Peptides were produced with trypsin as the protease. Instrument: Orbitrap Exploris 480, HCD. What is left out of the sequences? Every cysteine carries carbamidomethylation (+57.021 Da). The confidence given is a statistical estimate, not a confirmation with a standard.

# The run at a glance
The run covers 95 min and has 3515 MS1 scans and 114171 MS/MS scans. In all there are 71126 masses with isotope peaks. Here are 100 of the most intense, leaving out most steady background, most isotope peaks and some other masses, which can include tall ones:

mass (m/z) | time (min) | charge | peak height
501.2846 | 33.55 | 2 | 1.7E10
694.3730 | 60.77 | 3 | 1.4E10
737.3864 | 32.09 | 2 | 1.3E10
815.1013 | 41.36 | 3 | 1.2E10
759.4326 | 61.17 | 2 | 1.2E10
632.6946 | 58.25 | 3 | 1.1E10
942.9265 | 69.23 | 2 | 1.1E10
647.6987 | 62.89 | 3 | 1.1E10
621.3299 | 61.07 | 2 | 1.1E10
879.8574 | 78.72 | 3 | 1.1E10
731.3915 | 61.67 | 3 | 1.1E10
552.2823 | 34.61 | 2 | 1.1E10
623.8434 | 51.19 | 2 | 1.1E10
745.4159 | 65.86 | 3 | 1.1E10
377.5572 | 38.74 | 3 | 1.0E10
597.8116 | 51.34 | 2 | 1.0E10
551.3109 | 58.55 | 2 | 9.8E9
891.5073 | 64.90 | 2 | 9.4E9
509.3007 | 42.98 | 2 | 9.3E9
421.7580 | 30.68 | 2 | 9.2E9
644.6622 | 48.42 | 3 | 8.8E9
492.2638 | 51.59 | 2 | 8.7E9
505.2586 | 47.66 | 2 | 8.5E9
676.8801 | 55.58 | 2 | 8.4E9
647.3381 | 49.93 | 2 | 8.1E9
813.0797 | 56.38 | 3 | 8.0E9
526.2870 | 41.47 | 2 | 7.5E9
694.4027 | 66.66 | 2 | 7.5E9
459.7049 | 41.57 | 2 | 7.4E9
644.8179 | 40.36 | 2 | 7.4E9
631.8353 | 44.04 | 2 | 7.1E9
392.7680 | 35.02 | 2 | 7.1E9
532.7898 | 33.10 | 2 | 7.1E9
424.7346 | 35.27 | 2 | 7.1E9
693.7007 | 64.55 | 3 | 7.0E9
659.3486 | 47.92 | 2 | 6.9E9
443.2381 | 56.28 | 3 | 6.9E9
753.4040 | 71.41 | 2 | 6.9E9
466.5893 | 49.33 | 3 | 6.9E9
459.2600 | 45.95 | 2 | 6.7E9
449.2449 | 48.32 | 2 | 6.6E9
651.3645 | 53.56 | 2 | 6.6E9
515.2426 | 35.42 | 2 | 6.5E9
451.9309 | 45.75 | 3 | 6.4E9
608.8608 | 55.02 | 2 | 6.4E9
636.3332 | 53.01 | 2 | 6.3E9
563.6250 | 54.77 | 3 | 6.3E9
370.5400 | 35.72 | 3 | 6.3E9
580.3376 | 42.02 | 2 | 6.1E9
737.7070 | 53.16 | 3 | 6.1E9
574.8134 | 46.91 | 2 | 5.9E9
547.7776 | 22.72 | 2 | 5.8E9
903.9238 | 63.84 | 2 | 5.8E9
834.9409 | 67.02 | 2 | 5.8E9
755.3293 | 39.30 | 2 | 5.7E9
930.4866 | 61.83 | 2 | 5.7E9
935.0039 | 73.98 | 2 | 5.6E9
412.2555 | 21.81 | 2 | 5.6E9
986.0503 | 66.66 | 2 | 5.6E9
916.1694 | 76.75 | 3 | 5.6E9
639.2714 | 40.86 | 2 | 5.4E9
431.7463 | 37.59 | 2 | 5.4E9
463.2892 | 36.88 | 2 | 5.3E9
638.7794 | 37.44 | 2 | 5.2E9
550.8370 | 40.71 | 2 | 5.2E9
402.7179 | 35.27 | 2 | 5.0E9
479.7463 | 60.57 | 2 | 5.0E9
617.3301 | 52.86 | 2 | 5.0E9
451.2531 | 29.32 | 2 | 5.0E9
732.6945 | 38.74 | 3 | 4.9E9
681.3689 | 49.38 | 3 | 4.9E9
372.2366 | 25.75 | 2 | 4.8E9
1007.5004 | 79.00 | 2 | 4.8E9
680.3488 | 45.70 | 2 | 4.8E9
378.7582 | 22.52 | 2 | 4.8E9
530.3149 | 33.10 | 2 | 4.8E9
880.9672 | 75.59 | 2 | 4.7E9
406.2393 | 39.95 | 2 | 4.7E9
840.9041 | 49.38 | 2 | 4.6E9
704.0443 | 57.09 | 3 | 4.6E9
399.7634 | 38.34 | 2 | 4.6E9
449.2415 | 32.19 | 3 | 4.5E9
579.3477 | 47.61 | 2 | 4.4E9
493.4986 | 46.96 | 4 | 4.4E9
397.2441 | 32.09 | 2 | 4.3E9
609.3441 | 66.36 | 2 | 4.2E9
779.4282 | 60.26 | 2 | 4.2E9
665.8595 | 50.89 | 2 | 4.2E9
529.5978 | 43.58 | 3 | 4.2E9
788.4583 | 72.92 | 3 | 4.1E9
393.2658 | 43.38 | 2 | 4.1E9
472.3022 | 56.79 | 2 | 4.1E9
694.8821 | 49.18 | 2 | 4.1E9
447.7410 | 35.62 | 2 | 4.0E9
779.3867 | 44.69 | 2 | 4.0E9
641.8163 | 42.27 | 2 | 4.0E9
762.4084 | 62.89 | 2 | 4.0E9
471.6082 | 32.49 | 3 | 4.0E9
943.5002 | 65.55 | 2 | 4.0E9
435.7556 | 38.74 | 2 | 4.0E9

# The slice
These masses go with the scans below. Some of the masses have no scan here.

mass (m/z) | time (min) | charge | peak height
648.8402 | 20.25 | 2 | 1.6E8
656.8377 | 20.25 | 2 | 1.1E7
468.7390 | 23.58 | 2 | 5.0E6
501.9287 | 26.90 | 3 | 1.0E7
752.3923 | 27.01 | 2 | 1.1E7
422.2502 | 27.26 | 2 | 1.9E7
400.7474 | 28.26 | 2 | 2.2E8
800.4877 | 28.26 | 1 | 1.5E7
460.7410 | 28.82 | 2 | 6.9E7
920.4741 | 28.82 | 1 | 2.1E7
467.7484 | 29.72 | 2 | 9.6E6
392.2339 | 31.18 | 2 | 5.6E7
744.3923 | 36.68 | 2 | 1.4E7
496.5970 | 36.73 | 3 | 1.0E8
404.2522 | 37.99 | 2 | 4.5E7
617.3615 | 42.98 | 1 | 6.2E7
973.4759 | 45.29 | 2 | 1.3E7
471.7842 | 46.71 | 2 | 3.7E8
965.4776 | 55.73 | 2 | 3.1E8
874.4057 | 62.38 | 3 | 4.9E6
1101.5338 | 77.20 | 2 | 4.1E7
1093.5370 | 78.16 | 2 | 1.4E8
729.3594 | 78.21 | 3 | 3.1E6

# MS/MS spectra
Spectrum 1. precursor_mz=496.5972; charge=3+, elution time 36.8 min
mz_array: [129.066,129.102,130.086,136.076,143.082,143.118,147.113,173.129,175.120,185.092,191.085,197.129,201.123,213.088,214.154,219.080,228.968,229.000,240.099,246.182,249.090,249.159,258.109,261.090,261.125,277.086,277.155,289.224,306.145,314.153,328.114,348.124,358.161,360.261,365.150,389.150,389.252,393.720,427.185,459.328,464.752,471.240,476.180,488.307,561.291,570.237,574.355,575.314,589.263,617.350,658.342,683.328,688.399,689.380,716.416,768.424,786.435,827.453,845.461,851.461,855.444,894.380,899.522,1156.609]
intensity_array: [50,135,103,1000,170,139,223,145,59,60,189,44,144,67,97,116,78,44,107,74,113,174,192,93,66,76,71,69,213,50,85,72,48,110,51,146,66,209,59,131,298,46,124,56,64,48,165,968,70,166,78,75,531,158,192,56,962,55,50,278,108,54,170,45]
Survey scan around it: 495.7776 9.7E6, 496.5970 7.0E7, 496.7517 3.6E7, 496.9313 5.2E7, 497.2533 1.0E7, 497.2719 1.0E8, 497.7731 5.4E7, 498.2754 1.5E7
Identified fragments: 129.102 is y1-18, 130.086 is y1-17, 147.113 is y1, 173.129 is a2, 201.123 is b2, 289.224 is y2, 314.153 is b3-18, 328.114 is PDD internal, 348.124 is SME internal, 360.261 is y3, 389.150 is MEQ internal, 393.720 is y7^2+, 427.185 is PDDV internal, 459.328 is y4, 476.180 is SMEQ internal, 574.355 is y5, 589.263 is b5, 689.380 is y6, 768.424 is y7-18, 786.435 is y7, 899.522 is y8, 1156.609 is y10
Best match: ISMEQLPDDVAK[Methyl]K - high

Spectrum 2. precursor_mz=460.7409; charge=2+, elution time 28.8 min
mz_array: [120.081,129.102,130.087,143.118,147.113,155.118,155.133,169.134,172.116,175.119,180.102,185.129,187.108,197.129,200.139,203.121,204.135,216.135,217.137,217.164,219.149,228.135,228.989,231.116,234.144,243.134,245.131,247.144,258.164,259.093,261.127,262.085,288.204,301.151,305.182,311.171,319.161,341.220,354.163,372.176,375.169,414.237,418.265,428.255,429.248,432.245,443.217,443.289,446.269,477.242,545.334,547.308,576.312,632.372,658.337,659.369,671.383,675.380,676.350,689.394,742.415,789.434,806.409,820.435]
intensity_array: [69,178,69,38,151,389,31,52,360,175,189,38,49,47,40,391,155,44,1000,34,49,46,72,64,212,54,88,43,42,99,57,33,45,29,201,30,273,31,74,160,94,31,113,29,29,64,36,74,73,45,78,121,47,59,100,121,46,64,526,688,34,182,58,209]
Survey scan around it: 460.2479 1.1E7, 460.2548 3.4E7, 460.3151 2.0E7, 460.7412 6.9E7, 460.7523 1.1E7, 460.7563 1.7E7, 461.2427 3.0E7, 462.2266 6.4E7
Identified fragments: 129.102 is y1-18, 130.087 is y1-17, 147.113 is y1, 216.135 is y2-18, 217.137 is a2, 234.144 is y2, 245.131 is b2, 305.182 is y3, 354.163 is IEE-18 internal, 372.176 is IEE internal, 418.265 is y4, 547.308 is y5, 658.337 is y6-18, 676.350 is y6, 789.434 is y7
Best match: MIEELASK - very high

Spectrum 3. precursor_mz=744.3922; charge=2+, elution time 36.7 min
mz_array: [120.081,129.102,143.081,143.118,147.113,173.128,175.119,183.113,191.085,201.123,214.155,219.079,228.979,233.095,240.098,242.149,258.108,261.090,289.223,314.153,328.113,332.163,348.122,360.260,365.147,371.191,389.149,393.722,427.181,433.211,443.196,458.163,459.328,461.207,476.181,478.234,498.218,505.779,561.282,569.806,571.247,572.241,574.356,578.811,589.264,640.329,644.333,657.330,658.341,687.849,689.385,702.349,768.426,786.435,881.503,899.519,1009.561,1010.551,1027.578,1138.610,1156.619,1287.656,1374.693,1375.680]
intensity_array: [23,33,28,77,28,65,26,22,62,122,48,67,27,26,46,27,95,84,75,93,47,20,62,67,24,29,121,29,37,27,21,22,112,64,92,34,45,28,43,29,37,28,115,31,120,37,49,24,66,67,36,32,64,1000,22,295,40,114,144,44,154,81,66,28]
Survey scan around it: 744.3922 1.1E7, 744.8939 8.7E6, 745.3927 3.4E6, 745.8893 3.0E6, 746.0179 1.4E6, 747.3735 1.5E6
The same neutral mass as scan 1, at another charge and at about the same time. Recurring here: that scan's y3, y4, y5, y6, y7, y7^2+, y8 and y10.
Identified fragments: 129.102 is y1-18, 147.113 is y1, 173.128 is a2, 183.113 is b2-18, 191.085 is SM-28 internal, 201.123 is b2, 214.155 is AK[Methyl] internal, 219.079 is SM internal, 233.095 is ME-28 internal, 240.098 is EQ-18 internal, 242.149 is QL internal, 258.108 is EQ internal, 261.090 is ME internal, 289.223 is y2, 314.153 is b3-18, 328.113 is PDD internal, 332.163 is b3, 348.122 is SME internal, 360.260 is y3, 371.191 is EQL internal, 389.149 is MEQ internal, 393.722 is y7^2+, 427.181 is PDDV internal, 433.211 is a4, 443.196 is b4-18, 459.328 is y4, 461.207 is b4, 476.181 is SMEQ internal, 498.218 is PDDVA internal, 505.779 is y9-17^2+, 569.806 is y10-18^2+, 572.241 is b5-17, 574.356 is y5, 578.811 is y10^2+, 589.264 is b5, 640.329 is PDDVAK[Methyl] internal, 644.333 is y11^2+, 687.849 is y12^2+, 689.385 is y6, 702.349 is b6, 768.426 is y7-18, 786.435 is y7, 881.503 is y8-18, 899.519 is y8, 1009.561 is y9-18, 1010.551 is y9-17, 1027.578 is y9, 1138.610 is y10-18, 1156.619 is y10, 1287.656 is y11, 1374.693 is y12
Best match: ISMEQLPDDVAK[Methyl]K - high

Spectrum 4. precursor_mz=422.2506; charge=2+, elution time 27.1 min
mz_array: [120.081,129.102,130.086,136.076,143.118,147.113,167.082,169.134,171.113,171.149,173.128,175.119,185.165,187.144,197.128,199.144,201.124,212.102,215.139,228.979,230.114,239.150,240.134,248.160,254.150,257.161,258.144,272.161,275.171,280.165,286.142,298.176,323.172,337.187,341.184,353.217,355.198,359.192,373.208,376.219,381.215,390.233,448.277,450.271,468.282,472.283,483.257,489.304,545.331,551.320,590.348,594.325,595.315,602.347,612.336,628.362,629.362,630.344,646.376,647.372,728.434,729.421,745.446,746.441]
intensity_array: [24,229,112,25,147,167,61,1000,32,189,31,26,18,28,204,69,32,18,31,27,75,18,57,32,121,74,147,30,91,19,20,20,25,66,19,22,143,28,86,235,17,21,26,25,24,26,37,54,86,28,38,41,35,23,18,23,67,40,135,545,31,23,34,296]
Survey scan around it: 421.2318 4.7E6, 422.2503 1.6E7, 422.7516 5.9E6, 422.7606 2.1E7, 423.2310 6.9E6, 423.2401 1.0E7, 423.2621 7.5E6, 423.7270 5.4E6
Identified fragments: 129.102 is y1-18, 130.086 is y1-17, 147.113 is y1, 169.134 is a2, 187.144 is TI-28 internal, 197.128 is b2, 212.102 is TQ-18 internal, 215.139 is TI internal, 230.114 is TQ internal, 254.150 is b3, 257.161 is y2-18, 258.144 is y2-17, 272.161 is GTI internal, 275.171 is y2, 337.187 is b4-18, 355.198 is b4, 359.192 is y3-17, 373.208 is GTIT internal, 376.219 is y3, 450.271 is b5-18, 468.282 is b5, 489.304 is y4, 551.320 is b6-18, 590.348 is y5, 629.362 is y6-18, 630.344 is y6-17, 647.372 is y6, 728.434 is y7-18, 729.421 is y7-17, 746.441 is y7
Best match: PVGTITQK - very high

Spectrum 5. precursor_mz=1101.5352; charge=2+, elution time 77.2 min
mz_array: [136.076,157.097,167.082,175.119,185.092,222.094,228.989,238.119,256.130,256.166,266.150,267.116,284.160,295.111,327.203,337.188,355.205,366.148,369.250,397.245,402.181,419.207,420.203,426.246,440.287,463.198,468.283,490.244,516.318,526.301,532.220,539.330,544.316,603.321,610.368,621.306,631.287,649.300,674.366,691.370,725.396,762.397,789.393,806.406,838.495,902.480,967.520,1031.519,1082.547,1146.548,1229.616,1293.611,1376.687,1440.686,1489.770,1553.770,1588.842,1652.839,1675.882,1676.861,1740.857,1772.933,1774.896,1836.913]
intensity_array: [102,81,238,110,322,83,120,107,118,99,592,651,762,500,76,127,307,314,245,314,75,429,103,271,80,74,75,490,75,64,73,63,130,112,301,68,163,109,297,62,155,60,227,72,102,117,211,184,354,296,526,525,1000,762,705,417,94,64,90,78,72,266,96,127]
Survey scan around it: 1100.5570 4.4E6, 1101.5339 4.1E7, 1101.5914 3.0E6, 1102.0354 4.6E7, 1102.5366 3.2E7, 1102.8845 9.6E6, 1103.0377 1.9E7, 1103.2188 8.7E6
Identified fragments: 136.076 is immonium Y, 157.097 is PS-28 internal, 167.082 is PS-18 internal, 175.119 is y1, 185.092 is PS internal, 238.119 is APS-18 internal, 256.130 is APS internal, 256.166 is AIA internal, 266.150 is PSV-18 internal, 267.116 is a2, 284.160 is PSV internal, 295.111 is b2, 366.148 is b3, 397.245 is PSVI internal, 402.181 is y3-17, 419.207 is y3, 426.246 is y4-64, 463.198 is b4, 490.244 is y4, 532.220 is b5-18, 539.330 is y5-64, 544.316 is PSVIF internal, 603.321 is y5, 610.368 is y6-64, 621.306 is a6, 631.287 is b6-18, 649.300 is b6, 674.366 is y6, 725.396 is y7-64, 789.393 is y7, 902.480 is y8, 967.520 is y9-64, 1031.519 is y9, 1082.547 is y10-64, 1146.548 is y10, 1229.616 is y11-64, 1293.611 is y11, 1376.687 is y12-64, 1440.686 is y12, 1489.770 is y13-64, 1553.770 is y13, 1588.842 is y14-64, 1652.839 is y14, 1772.933 is y16-64, 1836.913 is y16
Best match: MYAPSVIFFDEIDAIAPM[Oxidation]R - very high

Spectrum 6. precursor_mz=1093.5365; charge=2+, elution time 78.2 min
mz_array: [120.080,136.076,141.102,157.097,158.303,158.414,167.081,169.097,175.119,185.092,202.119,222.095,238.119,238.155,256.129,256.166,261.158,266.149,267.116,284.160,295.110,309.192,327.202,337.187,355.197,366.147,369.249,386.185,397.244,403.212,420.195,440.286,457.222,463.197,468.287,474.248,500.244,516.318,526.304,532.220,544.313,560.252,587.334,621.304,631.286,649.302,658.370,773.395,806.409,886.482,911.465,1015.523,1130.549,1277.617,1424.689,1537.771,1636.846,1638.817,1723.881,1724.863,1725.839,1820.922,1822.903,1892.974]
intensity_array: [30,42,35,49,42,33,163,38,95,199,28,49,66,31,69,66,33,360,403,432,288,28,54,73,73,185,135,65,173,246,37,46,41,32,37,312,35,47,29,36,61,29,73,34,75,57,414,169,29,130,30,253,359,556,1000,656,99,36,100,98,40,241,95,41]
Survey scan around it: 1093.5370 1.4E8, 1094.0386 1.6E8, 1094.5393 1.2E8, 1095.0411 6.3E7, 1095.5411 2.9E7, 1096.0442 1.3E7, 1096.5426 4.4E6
Against scan 5, the neutral mass is about 16.00 Da lighter. Shared peaks include that scan's b2, b3, b4, b6 and y1. Shifted by that mass: scan 5's y3 to 403.212, y4 to 474.248, y5 to 587.334, y6 to 658.370, y7 to 773.395.
Identified fragments: 120.080 is immonium F, 136.076 is immonium Y, 141.102 is AP-28 internal, 157.097 is PS-28 internal, 167.081 is PS-18 internal, 169.097 is AP internal, 175.119 is y1, 185.092 is PS internal, 238.119 is APS-18 internal, 256.129 is APS internal, 256.166 is AIA internal, 261.158 is IF internal, 266.149 is PSV-18 internal, 267.116 is a2, 284.160 is PSV internal, 295.110 is b2, 355.197 is APSV internal, 366.147 is b3, 386.185 is y3-17, 397.244 is PSVI internal, 403.212 is y3, 457.222 is y4-17, 463.197 is b4, 474.248 is y4, 532.220 is b5-18, 544.313 is PSVIF internal, 587.334 is y5, 621.304 is a6, 631.286 is b6-18, 649.302 is b6, 658.370 is y6, 773.395 is y7, 886.482 is y8, 1015.523 is y9, 1130.549 is y10, 1277.617 is y11, 1424.689 is y12, 1537.771 is y13, 1636.846 is y14, 1723.881 is y15, 1820.922 is y16
Best match: MYAPSVIFFDEIDAIAPMR - very high

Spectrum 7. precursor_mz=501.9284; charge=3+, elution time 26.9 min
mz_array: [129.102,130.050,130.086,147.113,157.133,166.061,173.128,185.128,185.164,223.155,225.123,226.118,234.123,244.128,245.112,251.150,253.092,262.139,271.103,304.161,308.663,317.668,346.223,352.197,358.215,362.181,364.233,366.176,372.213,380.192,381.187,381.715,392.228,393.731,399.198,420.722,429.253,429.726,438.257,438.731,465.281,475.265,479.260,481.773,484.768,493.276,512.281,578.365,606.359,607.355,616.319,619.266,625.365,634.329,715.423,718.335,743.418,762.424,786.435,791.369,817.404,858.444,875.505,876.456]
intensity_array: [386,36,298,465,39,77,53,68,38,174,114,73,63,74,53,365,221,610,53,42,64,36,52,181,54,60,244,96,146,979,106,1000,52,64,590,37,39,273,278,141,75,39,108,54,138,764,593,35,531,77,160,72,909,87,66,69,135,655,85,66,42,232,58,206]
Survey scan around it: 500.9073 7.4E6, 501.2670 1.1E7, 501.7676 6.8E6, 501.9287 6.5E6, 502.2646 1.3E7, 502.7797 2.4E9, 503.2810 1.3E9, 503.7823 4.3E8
Identified fragments: no assignments
Best match: unknown

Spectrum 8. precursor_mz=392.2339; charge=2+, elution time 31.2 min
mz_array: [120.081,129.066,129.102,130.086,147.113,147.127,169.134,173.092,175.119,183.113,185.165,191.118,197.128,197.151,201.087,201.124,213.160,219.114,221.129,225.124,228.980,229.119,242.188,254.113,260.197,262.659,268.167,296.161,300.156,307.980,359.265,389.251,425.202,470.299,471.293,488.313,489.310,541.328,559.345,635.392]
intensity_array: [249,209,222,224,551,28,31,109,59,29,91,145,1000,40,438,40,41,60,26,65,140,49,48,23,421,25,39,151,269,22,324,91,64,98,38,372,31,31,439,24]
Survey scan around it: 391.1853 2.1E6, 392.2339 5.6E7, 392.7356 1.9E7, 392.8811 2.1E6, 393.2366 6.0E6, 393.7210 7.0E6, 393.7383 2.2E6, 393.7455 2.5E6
Identified fragments: 129.102 is y1-18, 130.086 is y1-17, 147.113 is y1, 173.092 is AE-28 internal, 185.165 is IV-28 internal, 197.128 is a2, 201.087 is AE internal, 213.160 is IV internal, 225.124 is b2, 268.167 is a3, 296.161 is b3, 359.265 is y3, 425.202 is b4, 470.299 is y4-18, 488.313 is y4, 559.345 is y5
Best match: [Gln->pyro-Glu]-QLAEIVK - moderate or [Gln->pyro-Glu]-QLAEVIK - very low
The order of two neighbouring residues is in doubt.

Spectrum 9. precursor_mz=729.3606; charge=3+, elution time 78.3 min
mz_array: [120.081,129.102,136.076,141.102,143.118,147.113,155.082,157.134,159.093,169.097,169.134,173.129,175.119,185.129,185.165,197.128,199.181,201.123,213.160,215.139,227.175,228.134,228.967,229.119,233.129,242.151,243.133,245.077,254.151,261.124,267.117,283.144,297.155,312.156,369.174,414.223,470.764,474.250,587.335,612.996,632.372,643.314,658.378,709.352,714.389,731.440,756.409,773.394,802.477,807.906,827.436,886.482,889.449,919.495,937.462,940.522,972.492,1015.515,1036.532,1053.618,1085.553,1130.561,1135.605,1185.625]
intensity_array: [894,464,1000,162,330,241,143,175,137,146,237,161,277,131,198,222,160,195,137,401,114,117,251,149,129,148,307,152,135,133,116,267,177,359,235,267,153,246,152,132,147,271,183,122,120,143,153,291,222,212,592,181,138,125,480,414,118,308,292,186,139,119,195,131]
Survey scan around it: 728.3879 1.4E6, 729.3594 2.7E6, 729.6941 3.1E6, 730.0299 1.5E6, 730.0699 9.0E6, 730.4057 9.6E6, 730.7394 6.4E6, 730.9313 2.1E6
The same neutral mass as scan 6, in a different charge state and at about the same time. The peaks in common include scan 6's y1, y4, y5, y6, y7, y8, y9 and y10.
Identified fragments: 120.081 is immonium F, 136.076 is immonium Y, 175.119 is y1, 229.119 is y4-17^2+, 267.117 is a2, 474.250 is y4, 587.335 is y5, 658.378 is y6, 773.394 is y7, 886.482 is y8, 937.462 is y17-18^2+, 1015.515 is y9, 1130.561 is y10
Best match: MYAPSVIFFDEIDAIAPMR - high
Probable co-eluting peptide: RGGSVADIAILVVDITEGFQK [z=3] - 147.113 is y1, 643.314 is b7, 709.352 is y6, 827.436 is b9, 940.522 is b10, 1036.532 is y9, 1135.605 is y10

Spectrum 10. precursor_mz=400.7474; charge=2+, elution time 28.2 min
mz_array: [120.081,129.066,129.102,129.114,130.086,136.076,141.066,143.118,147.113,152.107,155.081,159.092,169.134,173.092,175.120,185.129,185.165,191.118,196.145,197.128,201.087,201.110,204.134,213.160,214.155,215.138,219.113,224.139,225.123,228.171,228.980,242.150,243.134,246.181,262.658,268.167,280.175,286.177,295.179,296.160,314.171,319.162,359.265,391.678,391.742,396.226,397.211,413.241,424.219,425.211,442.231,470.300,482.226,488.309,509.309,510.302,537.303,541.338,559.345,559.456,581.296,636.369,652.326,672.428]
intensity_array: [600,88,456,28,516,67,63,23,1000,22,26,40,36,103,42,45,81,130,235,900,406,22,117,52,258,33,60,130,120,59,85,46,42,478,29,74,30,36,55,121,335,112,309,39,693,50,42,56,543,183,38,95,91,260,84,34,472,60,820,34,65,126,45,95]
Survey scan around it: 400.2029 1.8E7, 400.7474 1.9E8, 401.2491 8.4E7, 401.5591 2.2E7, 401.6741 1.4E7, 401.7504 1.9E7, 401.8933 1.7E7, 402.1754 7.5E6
Identified fragments: 129.102 is y1-18, 130.086 is y1-17, 147.113 is y1, 173.092 is AE-28 internal, 185.129 is LA internal, 185.165 is IV-28 internal, 201.087 is AE internal, 213.160 is IV internal, 214.155 is a2, 215.138 is EI-28 internal, 224.139 is b2-18, 225.123 is b2-17, 228.171 is y2-18, 242.150 is b2, 243.134 is EI internal, 246.181 is y2, 280.175 is y5^2+, 295.179 is b3-18, 296.160 is b3-17, 314.171 is LAE internal, 359.265 is y3, 391.742 is p-18^2+, 413.241 is AEIV internal, 424.219 is b4-18, 442.231 is b4, 470.300 is y4-18, 488.309 is y4, 537.303 is b5-18, 541.338 is y5-18, 559.345 is y5, 636.369 is b6-18, 672.428 is y6
Best match: QLAEIVK - very high

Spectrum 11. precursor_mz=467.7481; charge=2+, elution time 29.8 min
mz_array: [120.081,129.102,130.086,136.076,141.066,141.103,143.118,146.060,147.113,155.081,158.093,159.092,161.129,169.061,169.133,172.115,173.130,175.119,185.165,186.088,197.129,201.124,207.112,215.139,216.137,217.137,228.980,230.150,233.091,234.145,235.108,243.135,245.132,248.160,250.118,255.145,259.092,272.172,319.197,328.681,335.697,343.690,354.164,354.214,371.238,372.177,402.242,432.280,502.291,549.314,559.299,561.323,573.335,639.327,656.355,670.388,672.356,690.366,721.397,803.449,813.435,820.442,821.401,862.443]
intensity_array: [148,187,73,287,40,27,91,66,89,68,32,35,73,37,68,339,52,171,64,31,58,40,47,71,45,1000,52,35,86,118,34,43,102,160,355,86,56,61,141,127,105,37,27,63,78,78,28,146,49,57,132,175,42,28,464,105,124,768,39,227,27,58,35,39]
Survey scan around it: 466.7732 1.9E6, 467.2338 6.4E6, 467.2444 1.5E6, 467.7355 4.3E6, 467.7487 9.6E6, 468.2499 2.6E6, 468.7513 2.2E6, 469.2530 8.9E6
Identified fragments: no assignments
Best match: unassigned

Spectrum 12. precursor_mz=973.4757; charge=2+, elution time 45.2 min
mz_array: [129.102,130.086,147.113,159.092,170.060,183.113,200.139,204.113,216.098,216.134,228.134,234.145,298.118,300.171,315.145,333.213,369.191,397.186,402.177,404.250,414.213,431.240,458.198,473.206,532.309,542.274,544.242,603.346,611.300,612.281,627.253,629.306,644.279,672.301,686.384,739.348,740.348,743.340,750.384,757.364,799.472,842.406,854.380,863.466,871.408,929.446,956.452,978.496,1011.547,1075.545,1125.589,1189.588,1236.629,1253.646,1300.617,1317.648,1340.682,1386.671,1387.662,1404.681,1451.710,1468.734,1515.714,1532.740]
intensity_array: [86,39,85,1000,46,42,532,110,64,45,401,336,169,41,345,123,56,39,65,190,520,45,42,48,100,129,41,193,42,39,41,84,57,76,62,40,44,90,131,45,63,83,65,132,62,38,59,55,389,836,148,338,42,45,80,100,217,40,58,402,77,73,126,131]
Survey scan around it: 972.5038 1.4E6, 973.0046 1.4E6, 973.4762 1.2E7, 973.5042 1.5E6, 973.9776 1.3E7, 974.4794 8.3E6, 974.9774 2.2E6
Identified fragments: 129.102 is y1-18, 130.086 is y1-17, 147.113 is y1, 159.092 is immonium W, 200.139 is a2, 216.098 is QS internal, 216.134 is y2-18, 228.134 is b2, 234.145 is y2, 300.171 is LW internal, 315.145 is WQ internal, 333.213 is y3, 397.186 is b3-17, 402.177 is WQS internal, 404.250 is y4, 414.213 is b3, 458.198 is QSQN internal, 473.206 is PDLM[Oxidation] internal, 532.309 is y5, 542.274 is b4, 544.242 is PDLM[Oxidation]A internal, 603.346 is y6, 611.300 is b5-18, 612.281 is b5-17, 629.306 is b5, 672.301 is PDLM[Oxidation]AQ internal, 686.384 is y7-64, 739.348 is b6-18, 750.384 is y7, 757.364 is b6, 799.472 is y8-64, 854.380 is b7-17, 863.466 is y8, 871.408 is b7, 978.496 is y9, 1011.547 is y10-64, 1075.545 is y10, 1125.589 is y11-64, 1189.588 is y11, 1253.646 is y12-64, 1300.617 is y12-17, 1317.648 is y12, 1340.682 is y13-64, 1386.671 is y13-18, 1387.662 is y13-17, 1404.681 is y13, 1468.734 is y14-64, 1515.714 is y14-17, 1532.740 is y14
Best match: NLWQSQNPDLM[Oxidation]AQAVSK - very high

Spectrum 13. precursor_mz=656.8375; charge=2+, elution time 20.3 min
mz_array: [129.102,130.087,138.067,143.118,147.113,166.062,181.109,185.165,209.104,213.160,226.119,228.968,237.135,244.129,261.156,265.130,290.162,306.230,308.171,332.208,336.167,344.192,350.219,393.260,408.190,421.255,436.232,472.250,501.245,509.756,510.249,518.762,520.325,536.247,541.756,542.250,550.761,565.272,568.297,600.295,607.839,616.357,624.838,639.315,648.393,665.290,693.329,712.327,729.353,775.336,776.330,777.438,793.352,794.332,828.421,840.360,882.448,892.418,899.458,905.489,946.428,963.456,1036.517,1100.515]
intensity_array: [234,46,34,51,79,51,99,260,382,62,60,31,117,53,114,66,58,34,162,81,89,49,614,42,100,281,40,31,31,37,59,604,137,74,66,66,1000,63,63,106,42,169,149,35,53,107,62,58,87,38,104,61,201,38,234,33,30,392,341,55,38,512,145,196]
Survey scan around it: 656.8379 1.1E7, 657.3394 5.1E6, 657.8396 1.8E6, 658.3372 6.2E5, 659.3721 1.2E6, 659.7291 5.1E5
Identified fragments: 129.102 is y1-18, 130.087 is y1-17, 147.113 is y1, 244.129 is y2-17, 261.156 is y2, 290.162 is b3-18, 308.171 is b3, 436.232 is b4, 624.838 is p-64^2+
Best match: HIGQIIADM[Oxidation]GNK - low

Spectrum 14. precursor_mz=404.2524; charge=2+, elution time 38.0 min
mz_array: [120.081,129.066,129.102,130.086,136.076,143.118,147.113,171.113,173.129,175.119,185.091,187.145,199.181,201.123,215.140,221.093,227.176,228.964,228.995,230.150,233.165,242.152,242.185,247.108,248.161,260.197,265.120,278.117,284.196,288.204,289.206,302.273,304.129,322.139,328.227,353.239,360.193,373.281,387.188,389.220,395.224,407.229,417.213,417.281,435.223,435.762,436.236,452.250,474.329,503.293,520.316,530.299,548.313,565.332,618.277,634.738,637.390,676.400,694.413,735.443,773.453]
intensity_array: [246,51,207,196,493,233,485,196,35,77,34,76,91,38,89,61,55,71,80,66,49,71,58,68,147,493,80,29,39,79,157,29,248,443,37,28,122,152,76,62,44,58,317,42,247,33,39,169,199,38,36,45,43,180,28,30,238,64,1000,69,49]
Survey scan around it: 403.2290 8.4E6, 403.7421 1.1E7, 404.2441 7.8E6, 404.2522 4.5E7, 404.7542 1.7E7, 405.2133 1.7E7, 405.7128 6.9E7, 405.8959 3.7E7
Identified fragments: 129.102 is y1-18, 130.086 is y1-17, 136.076 is immonium Y, 143.118 is a2, 147.113 is y1, 171.113 is b2, 187.145 is TI-28 internal, 199.181 is IL-28 internal, 215.140 is TI internal, 221.093 is GY internal, 227.176 is IL internal, 242.185 is y2-18, 247.108 is YT-18 internal, 260.197 is y2, 265.120 is YT internal, 304.129 is GYT-18 internal, 322.139 is GYT internal, 373.281 is y3, 407.229 is a4, 417.213 is b4-18, 435.223 is b4, 474.329 is y4, 520.316 is a5, 530.299 is b5-18, 548.313 is b5, 637.390 is y5, 676.400 is y6-18, 694.413 is y6
Best match: LGYTILK - very high

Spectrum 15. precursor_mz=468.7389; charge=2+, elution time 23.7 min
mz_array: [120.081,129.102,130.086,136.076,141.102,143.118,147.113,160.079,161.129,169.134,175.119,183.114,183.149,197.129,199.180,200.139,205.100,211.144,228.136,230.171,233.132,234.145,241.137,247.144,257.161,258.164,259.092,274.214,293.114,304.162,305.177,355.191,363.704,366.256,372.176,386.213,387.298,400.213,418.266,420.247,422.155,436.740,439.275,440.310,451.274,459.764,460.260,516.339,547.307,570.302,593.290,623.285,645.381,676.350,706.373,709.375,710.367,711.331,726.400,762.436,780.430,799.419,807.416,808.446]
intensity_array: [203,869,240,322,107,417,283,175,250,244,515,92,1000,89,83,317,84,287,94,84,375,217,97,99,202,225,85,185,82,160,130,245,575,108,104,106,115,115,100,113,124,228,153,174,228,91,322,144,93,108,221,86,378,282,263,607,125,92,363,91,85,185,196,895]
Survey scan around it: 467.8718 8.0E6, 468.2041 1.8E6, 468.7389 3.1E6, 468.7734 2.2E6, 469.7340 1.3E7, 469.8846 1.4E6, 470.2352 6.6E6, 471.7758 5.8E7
Relative to scan 2, this peptide measures about 16.00 Da heavier. Recurring here: scan 2's y1, y2, y4, y5 and y6.
Identified fragments: 129.102 is y1-18, 130.086 is y1-17, 147.113 is y1, 197.129 is b2-64, 233.132 is a2, 234.145 is y2, 386.213 is y7-18^2+, 418.266 is y4, 436.740 is p-64^2+, 547.307 is y5, 676.350 is y6
Best match: M[Oxidation]IEELASK - high

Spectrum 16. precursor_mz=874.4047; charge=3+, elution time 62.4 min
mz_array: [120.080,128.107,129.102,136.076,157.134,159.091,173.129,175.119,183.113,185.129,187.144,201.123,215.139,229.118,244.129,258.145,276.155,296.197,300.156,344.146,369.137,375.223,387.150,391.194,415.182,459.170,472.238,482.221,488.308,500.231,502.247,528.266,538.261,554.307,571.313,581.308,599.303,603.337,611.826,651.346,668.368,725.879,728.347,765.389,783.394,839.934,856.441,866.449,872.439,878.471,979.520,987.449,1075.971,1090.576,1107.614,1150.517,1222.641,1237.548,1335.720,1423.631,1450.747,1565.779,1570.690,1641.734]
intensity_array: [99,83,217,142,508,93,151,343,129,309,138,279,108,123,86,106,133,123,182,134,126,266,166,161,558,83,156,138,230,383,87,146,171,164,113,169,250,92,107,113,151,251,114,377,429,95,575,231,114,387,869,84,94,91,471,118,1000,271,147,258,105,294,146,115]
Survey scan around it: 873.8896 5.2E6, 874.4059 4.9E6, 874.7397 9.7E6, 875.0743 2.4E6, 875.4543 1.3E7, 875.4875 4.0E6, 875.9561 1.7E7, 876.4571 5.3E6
Identified fragments: 136.076 is immonium Y, 159.091 is immonium W, 173.129 is a2, 175.119 is y1, 183.113 is b2-18, 201.123 is b2, 296.197 is b3-18, 581.308 is y4, 987.449 is y7, 1150.517 is y8, 1237.548 is y9, 1423.631 is y10
Best match: VTITGPYTMAYWSYNEYYKDR - high

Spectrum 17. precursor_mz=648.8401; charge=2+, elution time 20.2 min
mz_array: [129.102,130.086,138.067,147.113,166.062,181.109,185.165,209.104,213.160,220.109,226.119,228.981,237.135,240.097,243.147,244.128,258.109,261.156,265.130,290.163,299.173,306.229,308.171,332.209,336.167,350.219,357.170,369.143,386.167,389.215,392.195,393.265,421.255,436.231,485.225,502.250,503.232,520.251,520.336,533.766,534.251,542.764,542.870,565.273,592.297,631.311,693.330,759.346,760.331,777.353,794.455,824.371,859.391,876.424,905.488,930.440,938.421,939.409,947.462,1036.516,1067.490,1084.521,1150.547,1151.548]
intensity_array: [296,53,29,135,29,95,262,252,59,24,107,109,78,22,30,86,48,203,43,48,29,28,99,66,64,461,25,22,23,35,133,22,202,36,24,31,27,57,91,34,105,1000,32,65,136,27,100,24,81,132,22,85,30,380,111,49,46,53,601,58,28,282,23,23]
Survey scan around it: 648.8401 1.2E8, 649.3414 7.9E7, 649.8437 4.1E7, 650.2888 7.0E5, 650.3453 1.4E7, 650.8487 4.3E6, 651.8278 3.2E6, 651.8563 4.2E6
Identified fragments: 129.102 is y1-18, 130.086 is y1-17, 147.113 is y1, 243.147 is y2-18, 244.128 is y2-17, 261.156 is y2, 290.163 is b3-18, 308.171 is b3, 436.231 is b4, 1036.516 is b10
Best match: HIGQIIADMGNK - low

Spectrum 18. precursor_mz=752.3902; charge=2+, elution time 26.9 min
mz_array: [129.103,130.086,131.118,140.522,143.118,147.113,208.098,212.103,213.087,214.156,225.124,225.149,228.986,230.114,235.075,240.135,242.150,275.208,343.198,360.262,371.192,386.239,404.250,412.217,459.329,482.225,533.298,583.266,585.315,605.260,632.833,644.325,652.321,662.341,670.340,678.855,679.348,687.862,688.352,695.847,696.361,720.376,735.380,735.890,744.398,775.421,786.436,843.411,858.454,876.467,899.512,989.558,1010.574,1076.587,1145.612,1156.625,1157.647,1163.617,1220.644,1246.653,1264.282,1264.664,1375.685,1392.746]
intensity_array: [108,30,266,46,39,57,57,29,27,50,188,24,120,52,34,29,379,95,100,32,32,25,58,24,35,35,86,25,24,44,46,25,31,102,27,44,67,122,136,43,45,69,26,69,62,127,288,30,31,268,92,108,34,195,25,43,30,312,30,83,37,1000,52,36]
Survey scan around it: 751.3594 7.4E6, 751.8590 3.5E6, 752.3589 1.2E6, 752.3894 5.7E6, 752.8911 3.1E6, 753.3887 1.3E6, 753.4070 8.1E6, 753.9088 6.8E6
Identified fragments: no assignments
Best match: not identified

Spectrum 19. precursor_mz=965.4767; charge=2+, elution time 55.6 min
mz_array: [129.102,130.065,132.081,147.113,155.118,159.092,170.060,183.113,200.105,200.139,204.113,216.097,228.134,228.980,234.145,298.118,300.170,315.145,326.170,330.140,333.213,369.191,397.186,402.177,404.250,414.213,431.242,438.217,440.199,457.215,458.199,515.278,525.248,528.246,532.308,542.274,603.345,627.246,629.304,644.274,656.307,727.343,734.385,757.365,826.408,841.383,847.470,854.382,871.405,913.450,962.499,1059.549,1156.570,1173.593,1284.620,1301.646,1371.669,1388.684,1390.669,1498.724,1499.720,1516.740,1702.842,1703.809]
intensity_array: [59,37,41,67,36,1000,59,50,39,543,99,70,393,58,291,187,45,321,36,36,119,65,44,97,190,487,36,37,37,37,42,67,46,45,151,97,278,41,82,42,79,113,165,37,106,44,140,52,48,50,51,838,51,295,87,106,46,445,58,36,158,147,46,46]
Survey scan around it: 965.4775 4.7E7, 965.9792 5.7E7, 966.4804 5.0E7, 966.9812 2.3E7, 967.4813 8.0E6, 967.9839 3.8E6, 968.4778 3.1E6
Compared with scan 12, this peptide measures about 16.00 Da lighter. Recurring here: scan 12's b6, b7, y1, y2, y3, y4, y5 and y6. Moved by the same mass: that scan's y7 to 734.385, y8 to 847.470, y9 to 962.499, y10 to 1059.549, y11 to 1173.593.
Identified fragments: 129.102 is y1-18, 147.113 is y1, 159.092 is immonium W, 200.139 is a2, 216.097 is QS internal, 228.134 is b2, 234.145 is y2, 300.170 is LW internal, 315.145 is WQ internal, 326.170 is PDL internal, 330.140 is SQN internal, 333.213 is y3, 397.186 is b3-17, 402.177 is WQS internal, 404.250 is y4, 414.213 is b3, 458.199 is QSQN internal, 515.278 is y5-17, 525.248 is b4-17, 528.246 is PDLMA internal, 532.308 is y5, 542.274 is b4, 603.345 is y6, 629.304 is b5, 656.307 is PDLMAQ internal, 734.385 is y7, 757.365 is b6, 847.470 is y8, 854.382 is b7-17, 871.405 is b7, 962.499 is y9, 1059.549 is y10, 1156.570 is y11-17, 1173.593 is y11, 1284.620 is y12-17, 1301.646 is y12, 1388.684 is y13, 1498.724 is y14-18, 1499.720 is y14-17, 1516.740 is y14
Best match: NLWQSQNPDLMAQAVSK - very high

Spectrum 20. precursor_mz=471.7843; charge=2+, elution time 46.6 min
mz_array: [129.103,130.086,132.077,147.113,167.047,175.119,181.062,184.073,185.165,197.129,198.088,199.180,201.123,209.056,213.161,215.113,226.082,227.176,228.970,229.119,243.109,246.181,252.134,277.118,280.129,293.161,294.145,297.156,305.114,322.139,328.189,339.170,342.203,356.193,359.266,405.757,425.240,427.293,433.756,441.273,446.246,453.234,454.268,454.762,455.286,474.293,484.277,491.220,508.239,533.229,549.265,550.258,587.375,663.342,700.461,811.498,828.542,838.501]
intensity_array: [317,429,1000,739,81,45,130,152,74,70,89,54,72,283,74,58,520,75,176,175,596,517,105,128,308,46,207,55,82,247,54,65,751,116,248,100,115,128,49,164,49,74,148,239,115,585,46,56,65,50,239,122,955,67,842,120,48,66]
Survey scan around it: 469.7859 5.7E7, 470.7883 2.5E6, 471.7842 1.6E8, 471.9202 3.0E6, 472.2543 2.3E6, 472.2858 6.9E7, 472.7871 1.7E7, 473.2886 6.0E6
Identified fragments: 129.103 is y1-18, 130.086 is y1-17, 147.113 is y1, 185.165 is IV-28 internal, 199.180 is LL-28 internal, 201.123 is LD-28 internal, 213.161 is IV internal, 215.113 is a2, 226.082 is b2-17, 227.176 is LL internal, 229.119 is LD internal, 243.109 is b2, 246.181 is y2, 328.189 is DIV internal, 339.170 is b3-17, 342.203 is LLD internal, 356.193 is b3, 359.266 is y3, 405.757 is y7-18^2+, 441.273 is LDIV internal, 455.286 is LLDI internal, 474.293 is y4, 587.375 is y5, 700.461 is y6, 811.498 is y7-17
Best match: NQLLDIVK - very high

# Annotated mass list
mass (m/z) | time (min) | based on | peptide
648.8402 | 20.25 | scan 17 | HIGQIIADMGNK (only a guess)
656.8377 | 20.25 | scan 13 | HIGQIIADM[Oxidation]GNK (only a guess)
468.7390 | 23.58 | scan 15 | M[Oxidation]IEELASK
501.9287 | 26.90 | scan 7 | unlabelled
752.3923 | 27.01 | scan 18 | unlabelled
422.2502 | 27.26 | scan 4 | PVGTITQK
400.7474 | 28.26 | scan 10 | QLAEIVK
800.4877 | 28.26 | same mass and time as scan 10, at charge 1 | QLAEIVK
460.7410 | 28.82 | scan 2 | MIEELASK
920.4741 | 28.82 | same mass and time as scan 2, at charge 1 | MIEELASK
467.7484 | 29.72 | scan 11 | unlabelled
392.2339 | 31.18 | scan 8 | [Gln->pyro-Glu]-QLAEIVK (uncertain)
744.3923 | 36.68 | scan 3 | ISMEQLPDDVAK[Methyl]K
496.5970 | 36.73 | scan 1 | ISMEQLPDDVAK[Methyl]K
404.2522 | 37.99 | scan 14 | LGYTILK
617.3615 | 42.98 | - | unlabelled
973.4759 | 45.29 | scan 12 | NLWQSQNPDLM[Oxidation]AQAVSK
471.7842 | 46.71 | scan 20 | NQLLDIVK
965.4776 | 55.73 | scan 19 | NLWQSQNPDLMAQAVSK
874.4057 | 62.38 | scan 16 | VTITGPYTMAYWSYNEYYKDR
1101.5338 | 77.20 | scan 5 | MYAPSVIFFDEIDAIAPM[Oxidation]R
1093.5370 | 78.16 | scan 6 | MYAPSVIFFDEIDAIAPMR
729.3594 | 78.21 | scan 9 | MYAPSVIFFDEIDAIAPMR